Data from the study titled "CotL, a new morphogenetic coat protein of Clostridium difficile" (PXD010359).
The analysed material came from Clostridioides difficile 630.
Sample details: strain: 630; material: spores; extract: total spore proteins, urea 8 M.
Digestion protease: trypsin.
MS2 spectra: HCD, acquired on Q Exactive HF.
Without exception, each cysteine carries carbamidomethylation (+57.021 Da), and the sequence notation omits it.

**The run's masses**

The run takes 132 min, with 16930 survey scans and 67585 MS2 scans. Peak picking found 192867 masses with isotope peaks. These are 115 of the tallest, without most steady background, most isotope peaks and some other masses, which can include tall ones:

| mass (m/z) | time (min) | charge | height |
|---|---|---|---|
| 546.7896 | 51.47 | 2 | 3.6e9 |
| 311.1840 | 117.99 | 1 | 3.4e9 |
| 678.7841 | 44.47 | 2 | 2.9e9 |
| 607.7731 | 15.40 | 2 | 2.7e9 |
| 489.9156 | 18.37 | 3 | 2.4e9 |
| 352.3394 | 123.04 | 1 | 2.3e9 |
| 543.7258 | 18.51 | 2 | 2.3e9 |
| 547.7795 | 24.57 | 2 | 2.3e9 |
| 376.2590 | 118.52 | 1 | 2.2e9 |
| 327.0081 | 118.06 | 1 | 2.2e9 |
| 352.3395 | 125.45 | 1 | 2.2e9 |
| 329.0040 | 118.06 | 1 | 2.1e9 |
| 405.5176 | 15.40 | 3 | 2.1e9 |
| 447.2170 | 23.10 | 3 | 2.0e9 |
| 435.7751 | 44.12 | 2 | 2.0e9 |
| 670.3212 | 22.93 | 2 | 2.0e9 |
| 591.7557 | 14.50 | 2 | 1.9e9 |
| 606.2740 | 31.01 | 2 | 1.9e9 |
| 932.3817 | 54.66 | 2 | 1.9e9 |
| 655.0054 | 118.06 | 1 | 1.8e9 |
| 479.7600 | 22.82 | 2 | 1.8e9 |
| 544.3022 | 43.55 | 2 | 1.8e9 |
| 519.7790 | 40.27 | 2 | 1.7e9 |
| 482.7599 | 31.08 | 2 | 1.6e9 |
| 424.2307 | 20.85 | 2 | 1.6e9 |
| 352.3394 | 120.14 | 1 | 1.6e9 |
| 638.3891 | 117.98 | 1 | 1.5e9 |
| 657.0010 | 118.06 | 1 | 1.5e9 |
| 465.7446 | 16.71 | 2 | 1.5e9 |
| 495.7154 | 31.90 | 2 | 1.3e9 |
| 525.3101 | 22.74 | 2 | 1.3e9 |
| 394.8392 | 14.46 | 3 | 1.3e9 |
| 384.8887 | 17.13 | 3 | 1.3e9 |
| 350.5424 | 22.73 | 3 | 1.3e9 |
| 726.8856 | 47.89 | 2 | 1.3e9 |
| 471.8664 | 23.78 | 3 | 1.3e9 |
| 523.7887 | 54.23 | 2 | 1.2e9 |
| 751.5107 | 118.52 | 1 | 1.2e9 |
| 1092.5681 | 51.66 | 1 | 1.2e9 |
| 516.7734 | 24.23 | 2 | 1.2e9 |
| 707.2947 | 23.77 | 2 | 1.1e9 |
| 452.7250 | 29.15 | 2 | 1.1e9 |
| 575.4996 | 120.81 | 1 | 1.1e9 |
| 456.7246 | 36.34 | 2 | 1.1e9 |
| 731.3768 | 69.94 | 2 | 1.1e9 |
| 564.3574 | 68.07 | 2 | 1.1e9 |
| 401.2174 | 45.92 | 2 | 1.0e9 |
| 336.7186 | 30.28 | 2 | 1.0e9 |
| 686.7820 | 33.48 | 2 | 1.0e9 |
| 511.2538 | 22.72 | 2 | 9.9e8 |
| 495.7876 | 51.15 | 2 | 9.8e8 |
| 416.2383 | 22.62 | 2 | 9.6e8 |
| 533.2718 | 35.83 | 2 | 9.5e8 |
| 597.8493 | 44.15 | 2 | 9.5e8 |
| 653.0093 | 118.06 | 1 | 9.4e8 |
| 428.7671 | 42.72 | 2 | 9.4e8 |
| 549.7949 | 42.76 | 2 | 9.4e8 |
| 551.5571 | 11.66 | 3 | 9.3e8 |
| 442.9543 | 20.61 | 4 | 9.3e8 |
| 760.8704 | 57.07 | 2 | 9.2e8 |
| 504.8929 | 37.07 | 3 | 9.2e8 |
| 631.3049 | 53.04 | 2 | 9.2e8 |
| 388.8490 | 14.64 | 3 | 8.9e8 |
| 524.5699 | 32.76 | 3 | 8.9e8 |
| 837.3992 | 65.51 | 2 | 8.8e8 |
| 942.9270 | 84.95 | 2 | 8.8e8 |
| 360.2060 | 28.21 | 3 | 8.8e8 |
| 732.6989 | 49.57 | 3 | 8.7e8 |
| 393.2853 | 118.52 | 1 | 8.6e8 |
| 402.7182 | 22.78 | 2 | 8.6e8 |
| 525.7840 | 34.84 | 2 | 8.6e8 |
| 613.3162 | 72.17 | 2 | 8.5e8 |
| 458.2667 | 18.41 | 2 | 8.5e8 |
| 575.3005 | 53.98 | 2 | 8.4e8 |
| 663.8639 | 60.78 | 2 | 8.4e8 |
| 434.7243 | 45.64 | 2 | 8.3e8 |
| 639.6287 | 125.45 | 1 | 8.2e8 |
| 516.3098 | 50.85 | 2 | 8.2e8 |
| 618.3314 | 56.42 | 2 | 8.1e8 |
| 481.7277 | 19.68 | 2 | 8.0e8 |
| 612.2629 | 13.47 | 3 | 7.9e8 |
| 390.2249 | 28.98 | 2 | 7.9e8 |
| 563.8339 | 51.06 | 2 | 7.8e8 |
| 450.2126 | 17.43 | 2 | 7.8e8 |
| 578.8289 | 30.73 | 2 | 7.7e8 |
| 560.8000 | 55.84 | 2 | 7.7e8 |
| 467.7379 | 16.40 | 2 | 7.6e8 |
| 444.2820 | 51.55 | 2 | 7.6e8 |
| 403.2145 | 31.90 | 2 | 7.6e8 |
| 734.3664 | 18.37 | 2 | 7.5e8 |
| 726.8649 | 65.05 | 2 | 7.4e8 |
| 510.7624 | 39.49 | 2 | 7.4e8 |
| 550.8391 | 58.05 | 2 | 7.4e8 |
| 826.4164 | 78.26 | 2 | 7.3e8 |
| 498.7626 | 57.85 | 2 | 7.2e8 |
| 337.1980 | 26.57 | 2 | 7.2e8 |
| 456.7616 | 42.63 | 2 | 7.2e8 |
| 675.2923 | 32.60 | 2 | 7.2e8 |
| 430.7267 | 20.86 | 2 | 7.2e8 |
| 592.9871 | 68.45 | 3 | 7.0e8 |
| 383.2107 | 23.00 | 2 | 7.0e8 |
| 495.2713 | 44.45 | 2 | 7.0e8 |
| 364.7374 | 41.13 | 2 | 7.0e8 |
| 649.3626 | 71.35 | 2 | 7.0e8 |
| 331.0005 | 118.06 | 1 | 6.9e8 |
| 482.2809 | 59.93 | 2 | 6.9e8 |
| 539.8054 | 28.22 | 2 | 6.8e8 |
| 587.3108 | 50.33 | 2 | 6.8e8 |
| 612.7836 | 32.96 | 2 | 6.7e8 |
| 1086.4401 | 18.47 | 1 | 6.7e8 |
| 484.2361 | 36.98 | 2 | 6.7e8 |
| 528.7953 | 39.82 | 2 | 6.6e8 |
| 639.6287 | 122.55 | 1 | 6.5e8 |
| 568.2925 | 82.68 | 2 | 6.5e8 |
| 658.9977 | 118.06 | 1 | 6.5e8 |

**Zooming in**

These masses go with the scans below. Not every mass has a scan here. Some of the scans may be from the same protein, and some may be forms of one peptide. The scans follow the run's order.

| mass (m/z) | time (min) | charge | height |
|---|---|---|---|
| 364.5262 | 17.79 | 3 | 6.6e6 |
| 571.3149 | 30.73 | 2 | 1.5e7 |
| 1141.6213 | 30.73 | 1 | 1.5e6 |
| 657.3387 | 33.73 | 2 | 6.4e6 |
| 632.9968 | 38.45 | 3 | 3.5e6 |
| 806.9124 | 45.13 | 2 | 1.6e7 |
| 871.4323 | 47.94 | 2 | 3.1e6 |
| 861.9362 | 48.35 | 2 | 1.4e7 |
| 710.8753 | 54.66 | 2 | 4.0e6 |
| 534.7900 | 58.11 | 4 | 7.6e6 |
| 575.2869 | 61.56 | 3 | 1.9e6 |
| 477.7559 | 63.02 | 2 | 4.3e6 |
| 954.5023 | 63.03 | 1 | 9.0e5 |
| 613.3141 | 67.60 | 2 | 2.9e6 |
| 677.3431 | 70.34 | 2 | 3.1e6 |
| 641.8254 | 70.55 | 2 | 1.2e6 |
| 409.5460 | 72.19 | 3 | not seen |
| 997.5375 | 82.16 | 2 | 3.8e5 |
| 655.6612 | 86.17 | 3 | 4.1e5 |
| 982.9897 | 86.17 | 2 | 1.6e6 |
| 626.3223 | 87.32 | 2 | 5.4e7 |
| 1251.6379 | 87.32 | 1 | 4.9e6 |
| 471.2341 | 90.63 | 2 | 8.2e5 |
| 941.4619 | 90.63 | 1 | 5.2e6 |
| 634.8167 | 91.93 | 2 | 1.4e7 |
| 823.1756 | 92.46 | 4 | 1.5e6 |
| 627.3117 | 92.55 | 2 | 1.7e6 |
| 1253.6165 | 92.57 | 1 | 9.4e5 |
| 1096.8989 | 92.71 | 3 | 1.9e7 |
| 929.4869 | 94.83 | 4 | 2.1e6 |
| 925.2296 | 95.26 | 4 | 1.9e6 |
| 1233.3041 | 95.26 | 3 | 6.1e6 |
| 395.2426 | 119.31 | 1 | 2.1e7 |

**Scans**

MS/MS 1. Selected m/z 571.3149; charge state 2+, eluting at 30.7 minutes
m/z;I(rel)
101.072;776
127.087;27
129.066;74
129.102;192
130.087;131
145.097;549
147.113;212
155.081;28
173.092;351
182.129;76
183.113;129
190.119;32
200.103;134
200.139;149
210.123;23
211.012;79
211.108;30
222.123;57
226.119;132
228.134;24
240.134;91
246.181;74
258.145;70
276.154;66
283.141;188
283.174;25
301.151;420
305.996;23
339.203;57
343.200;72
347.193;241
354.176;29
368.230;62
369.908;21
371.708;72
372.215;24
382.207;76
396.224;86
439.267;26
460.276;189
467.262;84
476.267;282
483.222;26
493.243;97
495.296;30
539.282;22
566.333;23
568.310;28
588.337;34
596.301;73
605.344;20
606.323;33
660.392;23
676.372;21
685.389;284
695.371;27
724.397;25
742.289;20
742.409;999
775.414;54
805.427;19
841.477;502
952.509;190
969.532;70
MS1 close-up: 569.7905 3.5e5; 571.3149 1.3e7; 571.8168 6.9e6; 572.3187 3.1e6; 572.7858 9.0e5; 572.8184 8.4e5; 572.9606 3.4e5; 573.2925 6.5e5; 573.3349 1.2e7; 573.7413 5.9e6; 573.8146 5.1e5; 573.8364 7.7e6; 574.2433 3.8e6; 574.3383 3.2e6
Identified fragments:
m/z 101.072: Q immonium
m/z 129.102: y1-H2O
m/z 130.087: y1-NH3
m/z 145.097: a2
m/z 147.113: y1
m/z 155.081: b2-H2O
m/z 173.092: b2
m/z 200.103: internal-AQ
m/z 200.139: internal-QV-CO
m/z 226.119: internal-PQ
m/z 228.134: internal-QV
m/z 258.145: y2-H2O
m/z 276.154: y2
m/z 283.141: b3-H2O
m/z 301.151: b3
m/z 339.203: internal-PQI
m/z 343.200: y6++
m/z 347.193: y3
m/z 371.708: y7++
m/z 382.207: b4-H2O
m/z 396.224: internal-GPQI
m/z 460.276: y4
m/z 476.267: y9-H2O++
m/z 539.282: internal-PQIAE
m/z 588.337: y5
m/z 685.389: y6
m/z 724.397: y7-H2O
m/z 742.409: y7
m/z 841.477: y8
m/z 952.509: y9-NH3
m/z 969.532: y9
First choice: TAQVGPQIAEK, 99%
Source protein: Electron transfer flavoprotein small subunit (etfB1, Q188I4)

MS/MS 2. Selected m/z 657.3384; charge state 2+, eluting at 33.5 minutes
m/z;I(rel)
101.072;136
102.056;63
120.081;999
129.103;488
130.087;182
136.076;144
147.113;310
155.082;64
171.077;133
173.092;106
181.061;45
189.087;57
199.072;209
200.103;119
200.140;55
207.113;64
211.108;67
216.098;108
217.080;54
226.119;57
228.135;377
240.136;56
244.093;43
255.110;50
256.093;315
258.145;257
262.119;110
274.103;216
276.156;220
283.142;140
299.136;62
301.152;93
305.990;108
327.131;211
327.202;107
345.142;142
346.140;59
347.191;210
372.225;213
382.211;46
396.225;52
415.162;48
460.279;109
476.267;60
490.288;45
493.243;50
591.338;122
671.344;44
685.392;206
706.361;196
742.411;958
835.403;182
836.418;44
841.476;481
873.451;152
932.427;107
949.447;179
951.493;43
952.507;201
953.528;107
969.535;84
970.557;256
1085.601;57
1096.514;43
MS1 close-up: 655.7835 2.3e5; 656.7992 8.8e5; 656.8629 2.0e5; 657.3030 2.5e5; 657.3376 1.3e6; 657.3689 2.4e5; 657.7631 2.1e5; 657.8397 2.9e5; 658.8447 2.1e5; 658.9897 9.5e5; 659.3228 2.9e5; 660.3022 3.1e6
Against scan 1, the neutral mass is about 172.05 Da heavier. Recurring here: that scan's y1, y2, y3, y4, y6, y7, y8 and y9. Shifted by that mass: scan 1's b2 to 345.142 (b4 here).
Identified fragments:
m/z 101.072: Q immonium
m/z 102.056: E immonium
m/z 129.103: y1-H2O
m/z 130.087: y1-NH3
m/z 147.113: y1
m/z 155.082: internal-GP
m/z 173.092: internal-TA
m/z 189.087: internal-DT-CO
m/z 199.072: internal-DT-H2O
m/z 200.103: internal-AQ
m/z 200.140: internal-QV-CO
m/z 217.080: internal-DT
m/z 226.119: internal-PQ
m/z 228.135: internal-QV
m/z 256.093: b3-H2O
m/z 258.145: y2-H2O
m/z 274.103: b3
m/z 276.156: y2
m/z 283.142: internal-GPQ
m/z 301.152: internal-TAQ
m/z 327.131: b4-H2O
m/z 345.142: b4
m/z 347.191: y3
m/z 382.211: internal-QVGP
m/z 396.225: internal-GPQI
m/z 460.279: y4
m/z 476.267: y9-H2O++
m/z 685.392: y6
m/z 742.411: y7
m/z 841.476: y8
m/z 952.507: y9-NH3
m/z 969.535: y9
First choice: GDTAQVGPQIAEK, 99%
Source protein: Electron transfer flavoprotein small subunit (etfB1, Q188I4)

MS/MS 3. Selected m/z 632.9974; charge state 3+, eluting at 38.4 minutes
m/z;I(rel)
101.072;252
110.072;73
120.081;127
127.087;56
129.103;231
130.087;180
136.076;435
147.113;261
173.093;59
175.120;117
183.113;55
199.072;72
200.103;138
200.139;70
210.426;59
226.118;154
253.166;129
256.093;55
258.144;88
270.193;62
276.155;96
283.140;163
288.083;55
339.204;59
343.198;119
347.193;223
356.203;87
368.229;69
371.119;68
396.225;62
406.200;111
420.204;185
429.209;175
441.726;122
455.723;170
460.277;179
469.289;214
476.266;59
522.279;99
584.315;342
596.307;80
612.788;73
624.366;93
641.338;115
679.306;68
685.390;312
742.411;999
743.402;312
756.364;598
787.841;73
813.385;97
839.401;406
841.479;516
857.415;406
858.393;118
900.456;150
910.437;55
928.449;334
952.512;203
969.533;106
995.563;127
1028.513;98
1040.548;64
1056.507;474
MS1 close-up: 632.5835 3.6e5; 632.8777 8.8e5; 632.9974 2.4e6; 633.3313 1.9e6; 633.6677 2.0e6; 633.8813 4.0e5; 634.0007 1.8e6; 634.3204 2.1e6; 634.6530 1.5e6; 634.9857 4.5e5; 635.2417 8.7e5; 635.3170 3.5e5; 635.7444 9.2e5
Compared with scan 2, this peptide measures about 583.31 Da heavier. Recurring here: scan 2's y1, y2, y3, y4, y6, y7, y8 and y9. Moved by the same mass: that scan's b3 to 857.415 (b8 here), b4 to 928.449 (b9 here).
Identified fragments:
m/z 101.072: Q immonium
m/z 129.103: y1-H2O
m/z 130.087: y1-NH3
m/z 147.113: y1
m/z 173.093: internal-TA
m/z 200.103: internal-QA
m/z 226.118: internal-PQ
m/z 258.144: y2-H2O
m/z 276.155: y2
m/z 283.140: internal-GPQ
m/z 288.083: internal-DGD
m/z 339.204: internal-PQI
m/z 343.198: y6++
m/z 347.193: y3
m/z 356.203: b3
m/z 396.225: internal-GPQI
m/z 420.204: b8-H2O++
m/z 429.209: b8++
m/z 455.723: b9-H2O++
m/z 460.277: y4
m/z 469.289: b4
m/z 476.266: y9-H2O++
m/z 584.315: b5
m/z 641.338: b6
m/z 685.390: y6
m/z 742.411: y7
m/z 756.364: b7
m/z 839.401: b8-H2O
m/z 841.479: y8
m/z 857.415: b8
m/z 900.456: a9
m/z 910.437: b9-H2O
m/z 928.449: b9
m/z 952.512: y9-NH3
m/z 969.533: y9
m/z 1028.513: a10
m/z 1056.507: b10
First choice: RQAIDGDTAQVGPQIAEK, 99%
Source protein: Electron transfer flavoprotein small subunit (etfB1, Q188I4)

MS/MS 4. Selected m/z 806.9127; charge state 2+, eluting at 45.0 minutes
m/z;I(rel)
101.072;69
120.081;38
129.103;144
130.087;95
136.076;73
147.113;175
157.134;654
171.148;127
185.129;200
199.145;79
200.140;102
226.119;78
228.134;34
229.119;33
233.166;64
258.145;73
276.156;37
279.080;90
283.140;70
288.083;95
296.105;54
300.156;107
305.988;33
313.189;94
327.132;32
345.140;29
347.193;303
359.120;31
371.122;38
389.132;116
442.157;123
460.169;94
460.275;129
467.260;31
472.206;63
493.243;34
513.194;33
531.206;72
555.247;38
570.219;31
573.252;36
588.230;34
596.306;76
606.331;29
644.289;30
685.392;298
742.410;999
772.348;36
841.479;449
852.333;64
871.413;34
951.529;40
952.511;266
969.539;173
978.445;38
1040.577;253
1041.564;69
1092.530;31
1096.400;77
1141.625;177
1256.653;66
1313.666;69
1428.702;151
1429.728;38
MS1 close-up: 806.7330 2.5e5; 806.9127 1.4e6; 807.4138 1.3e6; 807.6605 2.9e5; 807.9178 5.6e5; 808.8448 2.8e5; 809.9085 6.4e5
Relative to scan 3, this peptide measures about 284.16 Da lighter. Shared peaks include that scan's y1, y2, y3, y4, y6, y7, y8 and y9. Moved by the same mass: scan 3's b4 to 185.129 (b2 here), b5 to 300.156 (b3 here), b7 to 472.206 (b5 here), b8 to 573.252 (b6 here), b9 to 644.289 (b7 here).
Identified fragments:
m/z 101.072: Q immonium
m/z 129.103: y1-H2O
m/z 130.087: y1-NH3
m/z 147.113: y1
m/z 157.134: a2
m/z 185.129: b2
m/z 200.140: internal-QV-CO
m/z 226.119: internal-PQ
m/z 228.134: internal-QV
m/z 229.119: internal-ID
m/z 258.145: y2-H2O
m/z 276.156: y2
m/z 283.140: internal-GPQ
m/z 288.083: internal-DGD
m/z 300.156: b3
m/z 313.189: internal-QIA
m/z 345.140: internal-GDTA
m/z 347.193: y3
m/z 389.132: internal-DGDT
m/z 460.275: y4
m/z 472.206: b5
m/z 555.247: b6-H2O
m/z 573.252: b6
m/z 644.289: b7
m/z 685.392: y6
m/z 742.410: y7
m/z 772.348: b8
m/z 841.479: y8
m/z 871.413: b9
m/z 951.529: y9-H2O
m/z 952.511: y9-NH3
m/z 969.539: y9
m/z 1040.577: y10
m/z 1141.625: y11
m/z 1256.653: y12
m/z 1313.666: y13
m/z 1428.702: y14
First choice: AIDGDTAQVGPQIAEK, 99%
Source protein: Electron transfer flavoprotein small subunit (etfB1, Q188I4)

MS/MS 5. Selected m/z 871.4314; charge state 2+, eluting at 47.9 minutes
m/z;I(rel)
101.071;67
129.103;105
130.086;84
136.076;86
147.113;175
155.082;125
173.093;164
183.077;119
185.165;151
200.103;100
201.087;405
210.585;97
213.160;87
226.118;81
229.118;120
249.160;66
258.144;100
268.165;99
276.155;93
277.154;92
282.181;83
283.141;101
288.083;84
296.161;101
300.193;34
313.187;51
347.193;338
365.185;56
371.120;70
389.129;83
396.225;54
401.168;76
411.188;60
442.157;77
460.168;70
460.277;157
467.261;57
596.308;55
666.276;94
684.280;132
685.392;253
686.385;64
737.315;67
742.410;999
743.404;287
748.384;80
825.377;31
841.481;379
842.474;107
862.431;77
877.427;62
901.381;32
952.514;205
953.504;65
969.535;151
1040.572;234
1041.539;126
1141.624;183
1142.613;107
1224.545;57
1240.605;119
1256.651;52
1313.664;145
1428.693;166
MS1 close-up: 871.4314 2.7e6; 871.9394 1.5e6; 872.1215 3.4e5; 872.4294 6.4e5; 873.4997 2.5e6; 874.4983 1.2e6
Relative to scan 4, this peptide measures about 129.04 Da heavier. Recurring here: scan 4's y7, y8, y9, y10, y11, y12, y13 and y14. Shifted by that mass: scan 4's b8 to 901.381 (b9 here).
Identified fragments:
m/z 101.071: Q immonium
m/z 129.103: y1-H2O
m/z 130.086: y1-NH3
m/z 147.113: y1
m/z 155.082: internal-GP
m/z 173.093: a2
m/z 183.077: b2-H2O
m/z 200.103: internal-AQ
m/z 201.087: b2
m/z 226.118: internal-PQ
m/z 229.118: internal-ID
m/z 258.144: y2-H2O
m/z 276.155: y2
m/z 283.141: internal-GPQ
m/z 288.083: internal-DGD
m/z 296.161: b3-H2O
m/z 313.187: internal-QIA
m/z 347.193: y3
m/z 389.129: internal-DGDT
m/z 396.225: internal-GPQI
m/z 401.168: internal-IDGD
m/z 411.188: b4-H2O
m/z 460.277: y4
m/z 684.280: b7-H2O
m/z 685.392: y6
m/z 742.410: y7
m/z 841.481: y8
m/z 862.431: precursor-H2O++
m/z 901.381: b9
m/z 952.514: y9-NH3
m/z 969.535: y9
m/z 1040.572: y10
m/z 1141.624: y11
m/z 1256.651: y12
m/z 1313.664: y13
m/z 1428.693: y14
First choice: Q[Deamidated]AIDGDTAQVGPQIAEK, 98%
Source protein: Electron transfer flavoprotein small subunit (etfB1, Q188I4)

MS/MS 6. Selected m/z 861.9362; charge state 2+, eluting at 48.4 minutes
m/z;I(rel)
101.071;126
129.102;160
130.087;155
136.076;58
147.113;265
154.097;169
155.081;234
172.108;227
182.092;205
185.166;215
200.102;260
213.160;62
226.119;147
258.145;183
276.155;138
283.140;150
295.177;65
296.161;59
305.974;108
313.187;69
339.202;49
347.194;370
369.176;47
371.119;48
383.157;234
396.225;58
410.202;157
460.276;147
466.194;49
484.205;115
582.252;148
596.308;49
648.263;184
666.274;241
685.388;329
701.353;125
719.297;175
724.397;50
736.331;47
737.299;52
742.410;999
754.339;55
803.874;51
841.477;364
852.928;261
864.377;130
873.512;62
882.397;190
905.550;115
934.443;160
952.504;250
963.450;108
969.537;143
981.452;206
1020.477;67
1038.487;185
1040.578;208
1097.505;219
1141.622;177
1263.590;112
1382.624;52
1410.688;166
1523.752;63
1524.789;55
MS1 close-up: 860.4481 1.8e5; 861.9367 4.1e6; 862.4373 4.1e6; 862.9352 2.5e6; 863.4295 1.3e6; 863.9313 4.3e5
Identified fragments:
m/z 101.071: a1
m/z 129.102: y1-H2O
m/z 130.087: y1-NH3
m/z 147.113: y1
m/z 155.081: internal-GP
m/z 172.108: a2
m/z 182.092: b2-H2O
m/z 200.102: b2
m/z 226.119: internal-PQ
m/z 258.145: y2-H2O
m/z 276.155: y2
m/z 283.140: internal-GPQ
m/z 295.177: b3-H2O
m/z 296.161: b3-NH3
m/z 313.187: b3
m/z 339.202: internal-PQI
m/z 347.194: y3
m/z 371.119: internal-D[Dehydrated]GDT
m/z 383.157: internal-ID[Dehydrated]GD
m/z 396.225: internal-GPQI
m/z 410.202: b4
m/z 460.276: y4
m/z 582.252: b6
m/z 666.274: b7-NH3
m/z 685.388: y6
m/z 724.397: y7-H2O
m/z 736.331: b8-H2O
m/z 742.410: y7
m/z 754.339: b8
m/z 841.477: y8
m/z 852.928: precursor-H2O++
m/z 864.377: b9-H2O
m/z 882.397: b9
m/z 952.504: y9-NH3
m/z 963.450: b10-H2O
m/z 969.537: y9
m/z 1020.477: b11-H2O
m/z 1038.487: b11
m/z 1040.578: y10
m/z 1141.622: y11
m/z 1263.590: b13
m/z 1410.688: y14
First choice: QAID[Dehydrated]GDTAQVGPQIAEK, 45% or QAIDGD[Dehydrated]TAQVGPQIAEK, 40%
Source protein: Electron transfer flavoprotein small subunit (etfB1, Q188I4)

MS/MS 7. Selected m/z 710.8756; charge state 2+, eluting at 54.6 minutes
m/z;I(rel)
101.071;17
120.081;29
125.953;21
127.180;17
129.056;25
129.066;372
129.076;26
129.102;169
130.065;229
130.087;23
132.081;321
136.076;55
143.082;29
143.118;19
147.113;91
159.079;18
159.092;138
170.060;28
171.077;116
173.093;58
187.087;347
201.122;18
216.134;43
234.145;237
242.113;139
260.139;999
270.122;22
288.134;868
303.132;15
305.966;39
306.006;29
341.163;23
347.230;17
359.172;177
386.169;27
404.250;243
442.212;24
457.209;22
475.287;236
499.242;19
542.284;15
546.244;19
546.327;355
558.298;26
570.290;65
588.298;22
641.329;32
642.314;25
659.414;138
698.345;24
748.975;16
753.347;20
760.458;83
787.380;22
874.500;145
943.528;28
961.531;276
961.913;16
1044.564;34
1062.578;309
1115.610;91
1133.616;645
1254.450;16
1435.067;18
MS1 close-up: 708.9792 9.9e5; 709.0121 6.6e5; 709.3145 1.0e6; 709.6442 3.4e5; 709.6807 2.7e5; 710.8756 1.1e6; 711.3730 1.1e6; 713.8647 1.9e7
Identified fragments:
m/z 101.071: internal-AG-CO
m/z 129.066: internal-AG
m/z 129.102: y1-H2O
m/z 130.087: y1-NH3
m/z 143.082: internal-AA
m/z 147.113: y1
m/z 159.092: W immonium
m/z 173.093: internal-AT
m/z 201.122: internal-IS
m/z 216.134: y2-H2O
m/z 234.145: y2
m/z 260.139: a2
m/z 270.122: b2-H2O
m/z 288.134: b2
m/z 303.132: internal-TSN
m/z 341.163: b3-H2O
m/z 347.230: y3
m/z 359.172: b3
m/z 404.250: y4
m/z 442.212: b4-H2O
m/z 475.287: y5
m/z 546.327: y6
m/z 659.414: y7
m/z 760.458: y8
m/z 874.500: y9
m/z 943.528: y10-H2O
m/z 961.531: y10
m/z 1044.564: y11-H2O
m/z 1062.578: y11
m/z 1115.610: y12-H2O
m/z 1133.616: y12
First choice: TWATSNTIAAGISK, 99%
Source protein: Electron transfer flavoprotein small subunit (etfB1, Q188I4)

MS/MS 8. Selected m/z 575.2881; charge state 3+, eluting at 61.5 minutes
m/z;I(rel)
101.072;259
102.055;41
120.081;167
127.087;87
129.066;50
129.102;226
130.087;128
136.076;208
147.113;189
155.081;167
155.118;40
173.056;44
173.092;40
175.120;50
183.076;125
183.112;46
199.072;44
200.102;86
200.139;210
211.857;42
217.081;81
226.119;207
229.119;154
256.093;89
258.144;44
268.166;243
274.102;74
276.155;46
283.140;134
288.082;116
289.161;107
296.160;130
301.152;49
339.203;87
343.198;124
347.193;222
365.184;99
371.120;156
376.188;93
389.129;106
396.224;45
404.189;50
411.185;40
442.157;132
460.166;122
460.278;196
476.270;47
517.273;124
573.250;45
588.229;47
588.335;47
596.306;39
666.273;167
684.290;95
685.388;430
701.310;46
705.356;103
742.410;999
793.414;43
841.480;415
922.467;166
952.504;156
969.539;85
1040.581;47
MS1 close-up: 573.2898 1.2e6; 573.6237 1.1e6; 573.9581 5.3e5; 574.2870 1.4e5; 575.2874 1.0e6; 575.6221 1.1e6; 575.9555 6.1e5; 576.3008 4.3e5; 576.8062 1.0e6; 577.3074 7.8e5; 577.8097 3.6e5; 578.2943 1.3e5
Compared with scan 5, this peptide measures about 18.01 Da lighter. Recurring here: that scan's y2, y3, y4, y6, y7, y8, y9 and y10. Moved by the same mass: that scan's b2 to 183.076.
Identified fragments:
m/z 101.072: Q immonium
m/z 102.055: E immonium
m/z 129.102: y1-H2O
m/z 130.087: y1-NH3
m/z 147.113: y1
m/z 155.081: a2
m/z 173.056: internal-DG
m/z 173.092: internal-TA
m/z 183.076: b2
m/z 199.072: internal-DT-H2O
m/z 200.102: internal-AQ
m/z 217.081: internal-DT
m/z 226.119: internal-PQ
m/z 229.119: internal-ID
m/z 256.093: internal-GDT-H2O
m/z 258.144: y2-H2O
m/z 268.166: a3
m/z 274.102: internal-GDT
m/z 276.155: y2
m/z 283.140: internal-GPQ
m/z 288.082: internal-DGD
m/z 296.160: b3
m/z 301.152: internal-TAQ
m/z 339.203: internal-PQI
m/z 343.198: y6++
m/z 347.193: y3
m/z 389.129: internal-DGDT
m/z 396.224: internal-GPQI
m/z 411.185: b4
m/z 460.278: y4
m/z 476.270: y9-H2O++
m/z 588.335: y5
m/z 666.273: b7-H2O
m/z 684.290: b7
m/z 685.388: y6
m/z 742.410: y7
m/z 841.480: y8
m/z 952.504: y9-NH3
m/z 969.539: y9
m/z 1040.581: y10
First choice: [Gln->pyro-Glu]-QAIDGDTAQVGPQIAEK, 99%
Source protein: Electron transfer flavoprotein small subunit (etfB1, Q188I4)

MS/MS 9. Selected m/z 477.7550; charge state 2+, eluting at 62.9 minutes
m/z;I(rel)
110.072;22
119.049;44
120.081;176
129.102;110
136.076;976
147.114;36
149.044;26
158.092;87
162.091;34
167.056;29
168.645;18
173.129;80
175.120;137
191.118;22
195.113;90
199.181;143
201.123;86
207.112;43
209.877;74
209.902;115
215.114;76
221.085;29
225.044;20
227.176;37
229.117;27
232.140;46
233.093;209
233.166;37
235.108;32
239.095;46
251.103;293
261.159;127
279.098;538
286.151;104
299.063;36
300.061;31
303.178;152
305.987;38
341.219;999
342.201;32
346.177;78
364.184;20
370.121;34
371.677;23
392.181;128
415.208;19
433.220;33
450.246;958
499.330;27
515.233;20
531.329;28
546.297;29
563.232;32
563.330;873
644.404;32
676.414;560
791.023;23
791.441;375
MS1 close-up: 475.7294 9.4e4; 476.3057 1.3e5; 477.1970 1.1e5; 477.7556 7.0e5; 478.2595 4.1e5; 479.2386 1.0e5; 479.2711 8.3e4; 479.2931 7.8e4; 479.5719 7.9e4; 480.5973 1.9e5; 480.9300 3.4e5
Identified fragments:
m/z 120.081: F immonium
m/z 136.076: Y immonium
m/z 158.092: y1-NH3
m/z 175.120: y1
m/z 199.181: internal-II-CO
m/z 201.123: internal-DI-CO
m/z 215.114: y2-NH3
m/z 227.176: internal-II
m/z 229.117: internal-DI
m/z 232.140: y2
m/z 233.166: internal-IF-CO
m/z 251.103: a2
m/z 261.159: internal-IF
m/z 279.098: b2
m/z 286.151: y3-NH3
m/z 303.178: y3
m/z 342.201: internal-DII
m/z 364.184: a3
m/z 392.181: b3
m/z 433.220: y4-NH3
m/z 450.246: y4
m/z 563.330: y5
m/z 676.414: y6
m/z 791.441: y7
First choice: YDIIFAGR, 99%
Source protein: Electron transfer flavoprotein small subunit (etfB1, Q188I4)

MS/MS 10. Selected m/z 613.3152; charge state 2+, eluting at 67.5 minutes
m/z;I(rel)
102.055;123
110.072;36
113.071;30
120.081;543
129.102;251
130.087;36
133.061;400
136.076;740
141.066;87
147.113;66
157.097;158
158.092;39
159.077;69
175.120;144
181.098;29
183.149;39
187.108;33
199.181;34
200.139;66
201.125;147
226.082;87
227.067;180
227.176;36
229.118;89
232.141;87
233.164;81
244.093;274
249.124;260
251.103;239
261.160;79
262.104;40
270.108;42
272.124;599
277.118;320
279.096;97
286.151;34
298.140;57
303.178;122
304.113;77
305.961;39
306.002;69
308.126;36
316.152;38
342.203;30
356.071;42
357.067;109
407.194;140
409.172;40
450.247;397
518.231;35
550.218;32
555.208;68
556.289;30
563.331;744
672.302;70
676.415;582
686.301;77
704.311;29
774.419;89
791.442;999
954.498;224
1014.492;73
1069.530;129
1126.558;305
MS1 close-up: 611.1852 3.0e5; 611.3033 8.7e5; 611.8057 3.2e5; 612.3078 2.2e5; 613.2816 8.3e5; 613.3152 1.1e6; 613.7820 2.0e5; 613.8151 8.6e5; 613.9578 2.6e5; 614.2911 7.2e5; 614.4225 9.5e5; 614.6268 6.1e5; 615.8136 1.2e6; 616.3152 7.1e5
Compared with scan 9, the neutral mass is about 271.12 Da heavier. Shared peaks include scan 9's y1, y2, y3, y4, y5, y6 and y7. Shifted by that mass: scan 9's b2 to 550.218 (b5 here).
Identified fragments:
m/z 120.081: F immonium
m/z 129.102: a2
m/z 136.076: Y immonium
m/z 157.097: b2
m/z 158.092: y1-NH3
m/z 175.120: y1
m/z 199.181: internal-II-CO
m/z 201.125: internal-DI-CO
m/z 227.176: internal-II
m/z 229.118: internal-DI
m/z 232.141: y2
m/z 233.164: internal-IF-CO
m/z 251.103: internal-DY-CO
m/z 261.160: internal-IF
m/z 272.124: b3
m/z 279.096: internal-DY
m/z 286.151: y3-NH3
m/z 303.178: y3
m/z 342.203: internal-DII
m/z 450.247: y4
m/z 550.218: b5
m/z 563.331: y5
m/z 676.415: y6
m/z 774.419: y7-NH3
m/z 791.442: y7
m/z 954.498: y8
m/z 1069.530: y9
m/z 1126.558: y10
First choice: VGDYDIIFAGR, 99%
Source protein: Electron transfer flavoprotein small subunit (etfB1, Q188I4)

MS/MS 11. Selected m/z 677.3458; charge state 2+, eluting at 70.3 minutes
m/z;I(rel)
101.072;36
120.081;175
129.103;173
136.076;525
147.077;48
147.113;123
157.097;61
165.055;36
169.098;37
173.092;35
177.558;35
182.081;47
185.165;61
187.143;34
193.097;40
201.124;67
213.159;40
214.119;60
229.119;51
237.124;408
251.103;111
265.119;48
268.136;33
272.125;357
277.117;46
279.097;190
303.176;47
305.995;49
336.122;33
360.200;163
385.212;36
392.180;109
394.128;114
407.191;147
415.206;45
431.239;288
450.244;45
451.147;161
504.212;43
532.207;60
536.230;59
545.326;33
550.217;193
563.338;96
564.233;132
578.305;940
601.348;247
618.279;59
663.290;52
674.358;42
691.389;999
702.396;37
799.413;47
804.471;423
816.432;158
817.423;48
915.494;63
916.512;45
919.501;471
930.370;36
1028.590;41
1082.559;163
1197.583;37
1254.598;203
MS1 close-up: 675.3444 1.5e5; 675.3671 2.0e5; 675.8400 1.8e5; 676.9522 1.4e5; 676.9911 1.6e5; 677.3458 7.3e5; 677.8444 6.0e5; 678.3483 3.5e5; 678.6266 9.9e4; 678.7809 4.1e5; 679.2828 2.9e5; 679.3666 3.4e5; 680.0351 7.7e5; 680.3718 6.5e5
Against scan 10, this peptide measures about 128.06 Da heavier. Shared peaks include scan 10's b2, b3 and b5. Shifted by that mass: that scan's y1 to 303.176 (y2 here), y2 to 360.200 (y3 here), y3 to 431.239 (y4 here), y4 to 578.305 (y5 here), y5 to 691.389 (y6 here).
Identified fragments:
m/z 101.072: Q immonium
m/z 120.081: F immonium
m/z 129.103: a2
m/z 136.076: Y immonium
m/z 147.077: y1
m/z 157.097: b2
m/z 201.124: internal-DI-CO
m/z 229.119: internal-DI
m/z 251.103: internal-DY-CO
m/z 272.125: b3
m/z 279.097: internal-DY
m/z 303.176: y2
m/z 360.200: y3
m/z 392.180: internal-YDI
m/z 394.128: internal-DYD
m/z 431.239: y4
m/z 451.147: internal-GDYD
m/z 532.207: b5-H2O
m/z 550.217: b5
m/z 578.305: y5
m/z 663.290: b6
m/z 674.358: y6-NH3
m/z 691.389: y6
m/z 804.471: y7
m/z 919.501: y8
m/z 1082.559: y9
m/z 1197.583: y10
m/z 1254.598: y11
First choice: VGDYDIIFAGRQ, 99%
Source protein: Electron transfer flavoprotein small subunit (etfB1, Q188I4)

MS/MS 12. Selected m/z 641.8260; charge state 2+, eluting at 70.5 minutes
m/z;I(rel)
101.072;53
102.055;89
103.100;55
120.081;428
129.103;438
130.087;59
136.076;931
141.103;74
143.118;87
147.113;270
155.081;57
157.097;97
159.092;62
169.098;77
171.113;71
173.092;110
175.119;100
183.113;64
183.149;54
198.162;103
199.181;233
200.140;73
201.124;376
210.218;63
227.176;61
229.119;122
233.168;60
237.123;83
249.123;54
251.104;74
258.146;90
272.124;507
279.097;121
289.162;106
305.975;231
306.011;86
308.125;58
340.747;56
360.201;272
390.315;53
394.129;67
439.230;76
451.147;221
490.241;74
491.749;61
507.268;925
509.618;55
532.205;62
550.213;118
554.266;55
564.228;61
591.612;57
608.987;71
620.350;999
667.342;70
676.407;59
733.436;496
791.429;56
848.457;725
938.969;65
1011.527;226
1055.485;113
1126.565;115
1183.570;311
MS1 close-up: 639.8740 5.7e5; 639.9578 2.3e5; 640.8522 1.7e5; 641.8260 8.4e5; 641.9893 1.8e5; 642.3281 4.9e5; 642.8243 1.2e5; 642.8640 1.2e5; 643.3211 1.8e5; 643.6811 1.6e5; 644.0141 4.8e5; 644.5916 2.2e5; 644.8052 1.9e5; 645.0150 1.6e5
Identified fragments: no assignments
First choice: unassigned

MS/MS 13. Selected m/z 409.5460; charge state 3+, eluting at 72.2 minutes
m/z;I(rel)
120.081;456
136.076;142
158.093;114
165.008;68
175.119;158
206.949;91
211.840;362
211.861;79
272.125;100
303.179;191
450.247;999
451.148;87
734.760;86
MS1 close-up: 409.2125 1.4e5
Identified fragments:
m/z 120.081: F immonium
m/z 136.076: Y immonium
m/z 158.093: y1-NH3
m/z 175.119: y1
m/z 272.125: b3
m/z 303.179: y3
m/z 450.247: y4
m/z 451.148: internal-GDYD
First choice: VGDYDIIFAGR at M+1, 85%
Source protein: Electron transfer flavoprotein small subunit (etfB1, Q188I4)

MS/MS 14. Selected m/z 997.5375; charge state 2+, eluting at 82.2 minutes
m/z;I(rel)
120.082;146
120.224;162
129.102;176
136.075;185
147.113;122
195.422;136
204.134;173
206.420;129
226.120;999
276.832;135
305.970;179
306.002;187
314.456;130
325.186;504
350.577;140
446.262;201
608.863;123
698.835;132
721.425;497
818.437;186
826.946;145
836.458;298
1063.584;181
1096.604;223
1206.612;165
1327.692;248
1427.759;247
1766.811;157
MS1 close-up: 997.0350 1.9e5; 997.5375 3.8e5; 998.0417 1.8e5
Identified fragments:
m/z 120.082: F immonium
m/z 129.102: y1-H2O
m/z 136.075: Y immonium
m/z 147.113: y1
m/z 204.134: y2
m/z 325.186: internal-PQV
m/z 446.262: y4
m/z 721.425: y6
m/z 818.437: y7-H2O
m/z 836.458: y7
m/z 1063.584: y9
m/z 1327.692: y11
First choice: LDIPQVTYVQDFKIEGK at M+1, 90%
Source protein: Electron transfer flavoprotein small subunit (etfB1, Q188I4)

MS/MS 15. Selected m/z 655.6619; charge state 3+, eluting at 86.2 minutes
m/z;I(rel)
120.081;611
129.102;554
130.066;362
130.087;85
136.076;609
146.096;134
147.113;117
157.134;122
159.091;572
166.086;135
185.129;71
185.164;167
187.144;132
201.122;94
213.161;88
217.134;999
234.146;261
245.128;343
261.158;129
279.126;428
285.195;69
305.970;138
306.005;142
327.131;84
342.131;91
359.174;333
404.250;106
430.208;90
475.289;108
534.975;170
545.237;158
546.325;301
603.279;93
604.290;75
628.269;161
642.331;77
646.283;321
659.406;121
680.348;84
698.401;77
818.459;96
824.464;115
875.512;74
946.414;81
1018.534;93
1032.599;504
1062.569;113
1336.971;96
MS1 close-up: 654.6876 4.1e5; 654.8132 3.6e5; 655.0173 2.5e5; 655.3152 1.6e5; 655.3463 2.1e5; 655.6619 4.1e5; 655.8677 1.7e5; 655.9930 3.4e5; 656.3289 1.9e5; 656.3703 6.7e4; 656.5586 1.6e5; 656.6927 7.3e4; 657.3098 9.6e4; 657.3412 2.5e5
Compared with scan 7, the neutral mass is about 544.23 Da heavier. Recurring here: scan 7's y1, y2, y4, y5, y6, y7 and y11.
Identified fragments:
m/z 120.081: F immonium
m/z 129.102: y1-H2O
m/z 130.087: y1-NH3
m/z 147.113: y1
m/z 157.134: internal-IA-CO
m/z 159.091: W immonium
m/z 185.129: internal-IA
m/z 201.122: internal-IS
m/z 217.134: a2
m/z 234.146: y2
m/z 245.128: b2
m/z 359.174: b4
m/z 404.250: y4
m/z 430.208: b5
m/z 475.289: y5
m/z 545.237: b6
m/z 546.325: y6
m/z 628.269: b7-H2O
m/z 646.283: b7
m/z 659.406: y7
m/z 1062.569: y11
First choice: [Delta:H(2)C(2)]-AFGGADTWATSNTIAAGISK, 90%
Source protein: Electron transfer flavoprotein small subunit (etfB1, Q188I4)

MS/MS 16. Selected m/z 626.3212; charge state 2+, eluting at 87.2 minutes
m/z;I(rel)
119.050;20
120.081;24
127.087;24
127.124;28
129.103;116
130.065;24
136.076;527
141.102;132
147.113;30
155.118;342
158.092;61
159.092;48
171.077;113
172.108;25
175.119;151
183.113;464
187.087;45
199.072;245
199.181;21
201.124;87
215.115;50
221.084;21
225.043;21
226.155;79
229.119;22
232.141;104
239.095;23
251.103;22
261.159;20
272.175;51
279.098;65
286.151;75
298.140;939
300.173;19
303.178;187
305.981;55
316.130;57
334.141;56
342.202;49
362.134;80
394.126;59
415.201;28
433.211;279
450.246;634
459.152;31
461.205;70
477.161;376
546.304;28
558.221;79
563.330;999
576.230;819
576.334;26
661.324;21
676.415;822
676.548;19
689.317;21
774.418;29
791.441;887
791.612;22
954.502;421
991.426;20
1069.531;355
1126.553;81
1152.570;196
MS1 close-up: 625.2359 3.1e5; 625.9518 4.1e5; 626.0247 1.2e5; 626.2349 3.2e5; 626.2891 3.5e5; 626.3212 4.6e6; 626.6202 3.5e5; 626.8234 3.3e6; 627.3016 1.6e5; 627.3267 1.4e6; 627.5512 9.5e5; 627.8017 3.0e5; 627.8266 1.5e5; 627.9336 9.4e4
Relative to scan 10, the neutral mass is about 26.01 Da heavier. Recurring here: scan 10's y3, y4, y5, y6, y7, y8, y9 and y10. Moved by the same mass: scan 10's b2 to 183.113, b3 to 298.140, b5 to 576.230.
Identified fragments:
m/z 120.081: F immonium
m/z 136.076: Y immonium
m/z 155.118: a2
m/z 158.092: y1-NH3
m/z 175.119: y1
m/z 183.113: b2
m/z 201.124: internal-DI-CO
m/z 215.115: y2-NH3
m/z 229.119: internal-DI
m/z 232.141: y2
m/z 251.103: internal-DY-CO
m/z 261.159: internal-IF
m/z 279.098: internal-DY
m/z 286.151: y3-NH3
m/z 298.140: b3
m/z 303.178: y3
m/z 342.202: internal-DII
m/z 394.126: internal-DYD
m/z 433.211: a4
m/z 450.246: y4
m/z 461.205: b4
m/z 546.304: y5-NH3
m/z 558.221: b5-H2O
m/z 563.330: y5
m/z 576.230: b5
m/z 661.324: a6
m/z 676.415: y6
m/z 689.317: b6
m/z 774.418: y7-NH3
m/z 791.441: y7
m/z 954.502: y8
m/z 1069.531: y9
m/z 1126.553: y10
First choice: [Delta:H(2)C(2)]-VGDYDIIFAGR, 85%
Source protein: Electron transfer flavoprotein small subunit (etfB1, Q188I4)

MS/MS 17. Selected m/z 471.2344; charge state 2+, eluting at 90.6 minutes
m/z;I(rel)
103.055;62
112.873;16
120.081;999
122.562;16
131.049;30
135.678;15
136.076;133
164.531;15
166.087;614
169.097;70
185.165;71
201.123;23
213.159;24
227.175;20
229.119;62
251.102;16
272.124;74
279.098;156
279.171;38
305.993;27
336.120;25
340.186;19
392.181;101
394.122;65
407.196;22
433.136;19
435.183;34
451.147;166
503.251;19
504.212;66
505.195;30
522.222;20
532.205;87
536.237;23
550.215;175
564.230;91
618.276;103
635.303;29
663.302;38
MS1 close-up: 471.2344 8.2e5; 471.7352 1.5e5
Against scan 10, this peptide measures about 284.16 Da lighter. Recurring here: scan 10's b3 and b5. Moved by the same mass: scan 10's y4 to 166.087 (y1 here), y5 to 279.171 (y2 here).
Identified fragments:
m/z 120.081: F immonium
m/z 136.076: Y immonium
m/z 166.087: y1
m/z 201.123: internal-DI-CO
m/z 227.175: internal-II
m/z 229.119: internal-DI
m/z 251.102: internal-DY-CO
m/z 272.124: b3
m/z 279.098: internal-DY
m/z 279.171: y2
m/z 336.120: internal-GDY
m/z 392.181: internal-YDI
m/z 394.122: internal-DYD
m/z 451.147: internal-GDYD
m/z 522.222: a5
m/z 532.205: b5-H2O
m/z 550.215: b5
m/z 635.303: a6
m/z 663.302: b6
First choice: VGDYDIIF, 98%
Source protein: Electron transfer flavoprotein small subunit (etfB1, Q188I4)

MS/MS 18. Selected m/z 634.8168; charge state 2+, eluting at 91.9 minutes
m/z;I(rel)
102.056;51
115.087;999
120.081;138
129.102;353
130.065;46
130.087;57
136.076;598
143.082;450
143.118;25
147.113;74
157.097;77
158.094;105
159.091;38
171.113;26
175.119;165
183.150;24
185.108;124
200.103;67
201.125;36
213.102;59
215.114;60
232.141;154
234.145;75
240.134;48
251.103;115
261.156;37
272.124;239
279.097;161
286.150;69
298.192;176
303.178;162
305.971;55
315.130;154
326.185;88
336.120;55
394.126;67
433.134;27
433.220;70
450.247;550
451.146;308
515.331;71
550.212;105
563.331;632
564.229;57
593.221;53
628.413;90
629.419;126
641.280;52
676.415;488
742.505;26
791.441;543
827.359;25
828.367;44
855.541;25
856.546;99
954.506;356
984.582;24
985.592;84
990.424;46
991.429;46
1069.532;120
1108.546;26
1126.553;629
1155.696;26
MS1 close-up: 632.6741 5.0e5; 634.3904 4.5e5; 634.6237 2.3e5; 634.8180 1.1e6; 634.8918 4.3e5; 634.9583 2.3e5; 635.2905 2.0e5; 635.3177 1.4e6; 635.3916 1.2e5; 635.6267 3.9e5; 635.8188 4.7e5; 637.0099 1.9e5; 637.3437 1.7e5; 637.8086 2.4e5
Compared with scan 10, this peptide measures about 43.00 Da heavier. Recurring here: that scan's y3, y4, y5, y6, y7, y8, y9 and y10. Moved by the same mass: that scan's b2 to 200.103, b3 to 315.130, b5 to 593.221.
Identified fragments:
m/z 115.087: a1
m/z 120.081: F immonium
m/z 136.076: Y immonium
m/z 143.082: b1
m/z 158.094: y1-NH3
m/z 175.119: y1
m/z 200.103: b2
m/z 215.114: y2-NH3
m/z 232.141: y2
m/z 251.103: internal-DY-CO
m/z 279.097: internal-DY
m/z 286.150: y3-NH3
m/z 303.178: y3
m/z 315.130: b3
m/z 336.120: internal-GDY
m/z 394.126: internal-DYD
m/z 433.220: y4-NH3
m/z 450.247: y4
m/z 451.146: internal-GDYD
m/z 563.331: y5
m/z 593.221: b5
m/z 676.415: y6
m/z 791.441: y7
m/z 954.506: y8
m/z 1069.532: y9
m/z 1108.546: y10-H2O
m/z 1126.553: y10
First choice: [Carbamyl]-VGDYDIIFAGR, 90%
Source protein: Electron transfer flavoprotein small subunit (etfB1, Q188I4)

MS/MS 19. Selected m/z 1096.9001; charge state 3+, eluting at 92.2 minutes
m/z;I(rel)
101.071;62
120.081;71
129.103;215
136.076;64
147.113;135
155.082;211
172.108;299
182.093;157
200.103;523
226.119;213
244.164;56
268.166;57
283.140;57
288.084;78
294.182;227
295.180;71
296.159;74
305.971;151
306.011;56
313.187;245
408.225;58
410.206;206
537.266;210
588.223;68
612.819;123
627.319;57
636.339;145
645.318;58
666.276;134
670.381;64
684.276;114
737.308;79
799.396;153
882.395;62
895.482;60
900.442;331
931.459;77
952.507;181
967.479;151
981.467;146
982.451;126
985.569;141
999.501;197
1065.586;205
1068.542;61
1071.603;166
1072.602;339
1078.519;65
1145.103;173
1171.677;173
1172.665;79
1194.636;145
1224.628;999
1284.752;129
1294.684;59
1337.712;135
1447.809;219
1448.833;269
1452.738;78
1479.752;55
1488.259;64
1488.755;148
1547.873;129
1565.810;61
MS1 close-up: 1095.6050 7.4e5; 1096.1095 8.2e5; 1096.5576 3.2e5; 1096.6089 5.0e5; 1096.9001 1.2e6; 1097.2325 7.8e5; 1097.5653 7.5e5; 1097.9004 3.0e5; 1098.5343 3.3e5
Identified fragments:
m/z 101.071: a1
m/z 120.081: F immonium
m/z 129.103: y1-H2O
m/z 136.076: Y immonium
m/z 147.113: y1
m/z 155.082: internal-GP
m/z 172.108: a2
m/z 182.093: b2-H2O
m/z 200.103: b2
m/z 226.119: internal-PQ
m/z 283.140: internal-GPQ
m/z 288.084: internal-DGD
m/z 294.182: y2
m/z 295.180: b3-H2O
m/z 296.159: b3-NH3
m/z 313.187: b3
m/z 410.206: b4-H2O
m/z 537.266: y4
m/z 612.819: y10++
m/z 636.339: y5
m/z 684.276: b7-NH3
m/z 799.396: y6
m/z 882.395: b9-H2O
m/z 900.442: y7
m/z 967.479: b19-NH3++
m/z 981.467: b10-H2O
m/z 982.451: b10-NH3
m/z 999.501: y8
m/z 1145.103: b22++
m/z 1194.636: b23++
m/z 1224.628: y10
m/z 1337.712: y11
m/z 1452.738: y12
m/z 1479.752: y27-NH3++
m/z 1488.259: y27++
m/z 1488.755: b28-H2O++
m/z 1565.810: y13
First choice: QAIDGDTAQVGPQIAEKLDIPQVTYVQDFK at M+1, 90%
Source protein: Electron transfer flavoprotein small subunit (etfB1, Q188I4)

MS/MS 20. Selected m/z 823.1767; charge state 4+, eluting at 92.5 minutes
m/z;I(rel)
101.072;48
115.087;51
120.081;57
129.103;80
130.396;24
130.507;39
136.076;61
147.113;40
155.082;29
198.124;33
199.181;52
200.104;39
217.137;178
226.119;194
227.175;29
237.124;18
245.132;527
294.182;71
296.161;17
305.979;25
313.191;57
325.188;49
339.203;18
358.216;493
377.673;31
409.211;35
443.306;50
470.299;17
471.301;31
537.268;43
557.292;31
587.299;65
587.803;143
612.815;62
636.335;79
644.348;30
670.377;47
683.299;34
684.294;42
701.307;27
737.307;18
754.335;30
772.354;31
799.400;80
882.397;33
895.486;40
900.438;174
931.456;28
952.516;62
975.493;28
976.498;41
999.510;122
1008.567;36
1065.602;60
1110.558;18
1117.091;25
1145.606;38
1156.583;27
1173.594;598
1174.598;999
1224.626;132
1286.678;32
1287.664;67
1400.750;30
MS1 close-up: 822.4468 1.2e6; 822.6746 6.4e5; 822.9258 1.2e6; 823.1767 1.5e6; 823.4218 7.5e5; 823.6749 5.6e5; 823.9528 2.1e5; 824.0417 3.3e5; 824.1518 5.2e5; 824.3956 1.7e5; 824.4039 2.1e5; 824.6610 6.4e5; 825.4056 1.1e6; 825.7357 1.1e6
Identified fragments:
m/z 101.072: a1
m/z 120.081: F immonium
m/z 129.103: y1-H2O
m/z 136.076: Y immonium
m/z 147.113: y1
m/z 200.104: b2
m/z 294.182: y2
m/z 296.161: b3-NH3
m/z 313.191: b3
m/z 325.188: internal-PQV
m/z 339.203: internal-PQI
m/z 409.211: y3
m/z 470.299: internal-KLDI
m/z 537.268: y4
m/z 612.815: y10++
m/z 636.335: y5
m/z 683.299: b7-H2O
m/z 684.294: b7-NH3
m/z 701.307: b7
m/z 754.335: b8-H2O
m/z 772.354: b8
m/z 799.400: y6
m/z 882.397: b9-H2O
m/z 900.438: y7
m/z 999.510: y8
m/z 1110.558: y9-NH3
m/z 1224.626: y10
First choice: QAIDGDTAQVGPQIAEKLDIPQVTYVQDFK at M+2, 50% or QAIDGDTAQVGPQ[Deamidated]IAEKLDIPQVTYVQDFK at M+1, 40%
Source protein: Electron transfer flavoprotein small subunit (etfB1, Q188I4)

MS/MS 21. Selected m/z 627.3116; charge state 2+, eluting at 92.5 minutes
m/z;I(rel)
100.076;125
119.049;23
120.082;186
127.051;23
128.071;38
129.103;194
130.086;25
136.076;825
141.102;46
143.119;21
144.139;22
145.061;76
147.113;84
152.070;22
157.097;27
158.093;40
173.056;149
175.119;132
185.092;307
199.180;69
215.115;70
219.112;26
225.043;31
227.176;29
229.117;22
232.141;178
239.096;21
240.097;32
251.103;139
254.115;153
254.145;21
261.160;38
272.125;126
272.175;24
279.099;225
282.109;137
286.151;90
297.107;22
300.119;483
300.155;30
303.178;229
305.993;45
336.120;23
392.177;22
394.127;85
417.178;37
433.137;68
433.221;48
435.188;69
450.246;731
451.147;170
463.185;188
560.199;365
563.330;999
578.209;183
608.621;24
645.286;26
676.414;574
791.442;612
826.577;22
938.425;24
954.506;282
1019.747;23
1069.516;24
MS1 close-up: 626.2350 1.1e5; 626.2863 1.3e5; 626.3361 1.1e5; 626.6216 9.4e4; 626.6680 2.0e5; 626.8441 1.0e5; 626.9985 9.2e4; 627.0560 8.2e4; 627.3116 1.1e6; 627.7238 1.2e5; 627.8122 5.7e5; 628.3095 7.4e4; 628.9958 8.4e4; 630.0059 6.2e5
Against scan 10, the neutral mass is about 27.99 Da heavier. Shared peaks include scan 10's y1, y2, y3, y4, y5, y6, y7 and y8. Shifted by that mass: that scan's b2 to 185.092, b3 to 300.119, b5 to 578.209.
Identified fragments:
m/z 100.076: a1
m/z 120.082: F immonium
m/z 128.071: b1
m/z 136.076: Y immonium
m/z 145.061: internal-GD-CO
m/z 157.097: a2
m/z 158.093: y1-NH3
m/z 173.056: internal-GD
m/z 175.119: y1
m/z 185.092: b2
m/z 199.180: internal-II-CO
m/z 215.115: y2-NH3
m/z 219.112: internal-FA
m/z 227.176: internal-II
m/z 229.117: internal-DI
m/z 232.141: y2
m/z 251.103: internal-DY-CO
m/z 261.160: internal-IF
m/z 272.125: a3
m/z 279.099: internal-DY
m/z 282.109: b3-H2O
m/z 286.151: y3-NH3
m/z 300.119: b3
m/z 303.178: y3
m/z 336.120: internal-GDY
m/z 394.127: internal-DYD
m/z 433.221: y4-NH3
m/z 435.188: a4
m/z 450.246: y4
m/z 451.147: internal-GDYD
m/z 463.185: b4
m/z 560.199: b5-H2O
m/z 563.330: y5
m/z 578.209: b5
m/z 676.414: y6
m/z 791.442: y7
m/z 954.506: y8
First choice: [Formyl]-VGDYDIIFAGR, 90%
Source protein: Electron transfer flavoprotein small subunit (etfB1, Q188I4)

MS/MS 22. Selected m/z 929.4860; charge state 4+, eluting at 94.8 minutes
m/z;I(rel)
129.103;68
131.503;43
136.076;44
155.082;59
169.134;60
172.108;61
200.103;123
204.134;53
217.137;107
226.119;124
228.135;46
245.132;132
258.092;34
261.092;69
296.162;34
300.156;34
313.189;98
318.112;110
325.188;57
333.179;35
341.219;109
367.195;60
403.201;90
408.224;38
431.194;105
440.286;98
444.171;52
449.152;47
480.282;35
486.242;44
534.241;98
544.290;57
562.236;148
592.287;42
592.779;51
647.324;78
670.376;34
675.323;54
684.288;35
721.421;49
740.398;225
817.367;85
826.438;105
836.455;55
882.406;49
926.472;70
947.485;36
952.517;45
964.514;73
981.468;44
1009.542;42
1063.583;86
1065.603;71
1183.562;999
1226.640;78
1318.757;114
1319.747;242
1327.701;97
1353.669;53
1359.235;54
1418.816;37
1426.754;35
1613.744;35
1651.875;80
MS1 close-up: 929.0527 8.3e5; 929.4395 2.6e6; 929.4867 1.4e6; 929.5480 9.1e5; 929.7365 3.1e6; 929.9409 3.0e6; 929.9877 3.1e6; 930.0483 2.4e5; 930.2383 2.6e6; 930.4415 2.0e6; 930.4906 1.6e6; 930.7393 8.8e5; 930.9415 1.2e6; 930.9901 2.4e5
Identified fragments:
m/z 129.103: y1-H2O
m/z 136.076: Y immonium
m/z 172.108: a2
m/z 200.103: b2
m/z 204.134: y2
m/z 296.162: b3-NH3
m/z 300.156: internal-AID
m/z 313.189: b3
m/z 325.188: internal-PQV
m/z 333.179: y3
m/z 684.288: b7-NH3
m/z 721.421: y6
m/z 826.438: y14++
m/z 836.455: y7
m/z 882.406: b9-H2O
m/z 947.485: y8-NH3
m/z 964.514: y8
m/z 981.468: b10-H2O
m/z 1063.583: y9
m/z 1226.640: y10
m/z 1327.701: y11
m/z 1426.754: y12
m/z 1651.875: y14
First choice: QAIDGDTAQVGPQIAEKLDIPQVTYVQDFKIEGK, 90%
Source protein: Electron transfer flavoprotein small subunit (etfB1, Q188I4)
Looks chimeric with: IMMEGIPCWPYIGYK, 2+, precursor 929.44. Ions: b2 245.132, y4 480.282, b5 562.236, b6 675.323, y6 740.398, y9 1183.562, y11 1353.669

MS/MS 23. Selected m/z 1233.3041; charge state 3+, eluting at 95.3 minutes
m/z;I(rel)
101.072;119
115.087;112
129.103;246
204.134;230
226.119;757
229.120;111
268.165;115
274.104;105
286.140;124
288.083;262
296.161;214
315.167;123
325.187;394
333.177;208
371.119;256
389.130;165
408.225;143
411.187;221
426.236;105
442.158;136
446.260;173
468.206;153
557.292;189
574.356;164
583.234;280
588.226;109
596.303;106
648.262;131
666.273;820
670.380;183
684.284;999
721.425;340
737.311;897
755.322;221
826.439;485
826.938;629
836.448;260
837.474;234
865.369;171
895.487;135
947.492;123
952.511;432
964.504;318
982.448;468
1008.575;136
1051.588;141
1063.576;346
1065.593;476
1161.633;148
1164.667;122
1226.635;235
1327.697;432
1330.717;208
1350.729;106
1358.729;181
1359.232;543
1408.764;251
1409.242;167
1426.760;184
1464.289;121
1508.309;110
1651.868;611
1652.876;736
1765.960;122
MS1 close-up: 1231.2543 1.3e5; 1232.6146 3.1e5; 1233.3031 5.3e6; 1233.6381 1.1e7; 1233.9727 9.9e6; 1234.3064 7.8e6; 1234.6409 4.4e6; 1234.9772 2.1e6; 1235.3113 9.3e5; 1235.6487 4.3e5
Relative to scan 22, this peptide measures about 17.02 Da lighter. The peaks in common include that scan's y7, y8, y9, y10, y11, y12, y14 and y14++. Moved by the same mass: that scan's b3 to 296.161.
Identified fragments:
m/z 101.072: Q immonium
m/z 129.103: y1-H2O
m/z 204.134: y2
m/z 226.119: internal-PQ
m/z 229.120: internal-ID
m/z 268.165: a3
m/z 274.104: internal-GDT
m/z 286.140: internal-IDG
m/z 288.083: internal-DGD
m/z 296.161: b3
m/z 315.167: y3-H2O
m/z 325.187: internal-PQV
m/z 333.177: y3
m/z 389.130: internal-DGDT
m/z 411.187: b4
m/z 426.236: internal-PQVT
m/z 446.260: y4
m/z 468.206: b5
m/z 574.356: y5
m/z 583.234: b6
m/z 666.273: b7-H2O
m/z 684.284: b7
m/z 721.425: y6
m/z 737.311: b8-H2O
m/z 755.322: b8
m/z 826.439: y14++
m/z 826.938: y14++ isotope
m/z 836.448: y7
m/z 865.369: b9-H2O
m/z 947.492: y8-NH3
m/z 964.504: y8
m/z 982.448: b10
m/z 1063.576: y9
m/z 1226.635: y10
m/z 1327.697: y11
m/z 1358.729: y24++
m/z 1359.232: y24++ isotope
m/z 1426.760: y12
m/z 1651.868: y14
m/z 1652.876: y14 isotope
First choice: [Gln->pyro-Glu]-QAIDGDTAQVGPQIAEKLDIPQVTYVQDFKIEGK, 99%
Source protein: Electron transfer flavoprotein small subunit (etfB1, Q188I4)

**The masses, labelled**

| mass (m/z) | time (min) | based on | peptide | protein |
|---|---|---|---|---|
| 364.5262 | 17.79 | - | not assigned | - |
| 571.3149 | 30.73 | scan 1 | TAQVGPQIAEK | etfB1 |
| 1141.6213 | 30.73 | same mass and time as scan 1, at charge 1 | TAQVGPQIAEK | etfB1 |
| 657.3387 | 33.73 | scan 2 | GDTAQVGPQIAEK | etfB1 |
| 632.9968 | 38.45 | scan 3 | RQAIDGDTAQVGPQIAEK | etfB1 |
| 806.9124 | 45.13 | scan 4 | AIDGDTAQVGPQIAEK | etfB1 |
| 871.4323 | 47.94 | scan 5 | Q[Deamidated]AIDGDTAQVGPQIAEK | etfB1 |
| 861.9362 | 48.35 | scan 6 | QAID[Dehydrated]GDTAQVGPQIAEK (site uncertain) | etfB1 |
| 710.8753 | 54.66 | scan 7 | TWATSNTIAAGISK | etfB1 |
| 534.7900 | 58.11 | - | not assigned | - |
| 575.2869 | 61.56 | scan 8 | [Gln->pyro-Glu]-QAIDGDTAQVGPQIAEK | etfB1 |
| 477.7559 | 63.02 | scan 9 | YDIIFAGR | etfB1 |
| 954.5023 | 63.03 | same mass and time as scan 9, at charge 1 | YDIIFAGR | etfB1 |
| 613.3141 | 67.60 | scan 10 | VGDYDIIFAGR | etfB1 |
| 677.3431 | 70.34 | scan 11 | VGDYDIIFAGRQ | etfB1 |
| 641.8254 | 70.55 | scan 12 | not assigned | - |
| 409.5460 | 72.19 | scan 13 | VGDYDIIFAGR at M+1 | etfB1 |
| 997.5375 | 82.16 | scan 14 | LDIPQVTYVQDFKIEGK at M+1 | etfB1 |
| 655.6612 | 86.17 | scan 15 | [Delta:H(2)C(2)]-AFGGADTWATSNTIAAGISK | etfB1 |
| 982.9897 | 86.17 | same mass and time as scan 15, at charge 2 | [Delta:H(2)C(2)]-AFGGADTWATSNTIAAGISK | etfB1 |
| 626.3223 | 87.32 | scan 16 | [Delta:H(2)C(2)]-VGDYDIIFAGR | etfB1 |
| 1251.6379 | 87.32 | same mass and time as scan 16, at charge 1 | [Delta:H(2)C(2)]-VGDYDIIFAGR | etfB1 |
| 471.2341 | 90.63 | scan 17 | VGDYDIIF | etfB1 |
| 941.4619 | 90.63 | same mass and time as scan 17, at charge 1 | VGDYDIIF | etfB1 |
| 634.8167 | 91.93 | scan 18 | [Carbamyl]-VGDYDIIFAGR | etfB1 |
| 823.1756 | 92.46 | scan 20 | QAIDGDTAQVGPQIAEKLDIPQVTYVQDFK at M+2 (uncertain) | etfB1 |
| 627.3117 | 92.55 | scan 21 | [Formyl]-VGDYDIIFAGR | etfB1 |
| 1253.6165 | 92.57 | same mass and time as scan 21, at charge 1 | [Formyl]-VGDYDIIFAGR | etfB1 |
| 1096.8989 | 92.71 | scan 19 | QAIDGDTAQVGPQIAEKLDIPQVTYVQDFK at M+1 | etfB1 |
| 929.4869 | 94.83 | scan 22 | QAIDGDTAQVGPQIAEKLDIPQVTYVQDFKIEGK | etfB1 |
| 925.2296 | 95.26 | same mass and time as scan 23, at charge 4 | [Gln->pyro-Glu]-QAIDGDTAQVGPQIAEKLDIPQVTYVQDFKIEGK | etfB1 |
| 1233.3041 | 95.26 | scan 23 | [Gln->pyro-Glu]-QAIDGDTAQVGPQIAEKLDIPQVTYVQDFKIEGK | etfB1 |
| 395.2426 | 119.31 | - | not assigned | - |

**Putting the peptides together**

- Scans 1, 2, 3, 4, 5, 6, 7, 8, 9, 10, 11, 13, 14, 15, 16, 17, 18, 19, 20, 21, 22 and 23: 14 peptides of Electron transfer flavoprotein small subunit (etfB1, Q188I4). These scans cover residues 89-153 of its 261 residues.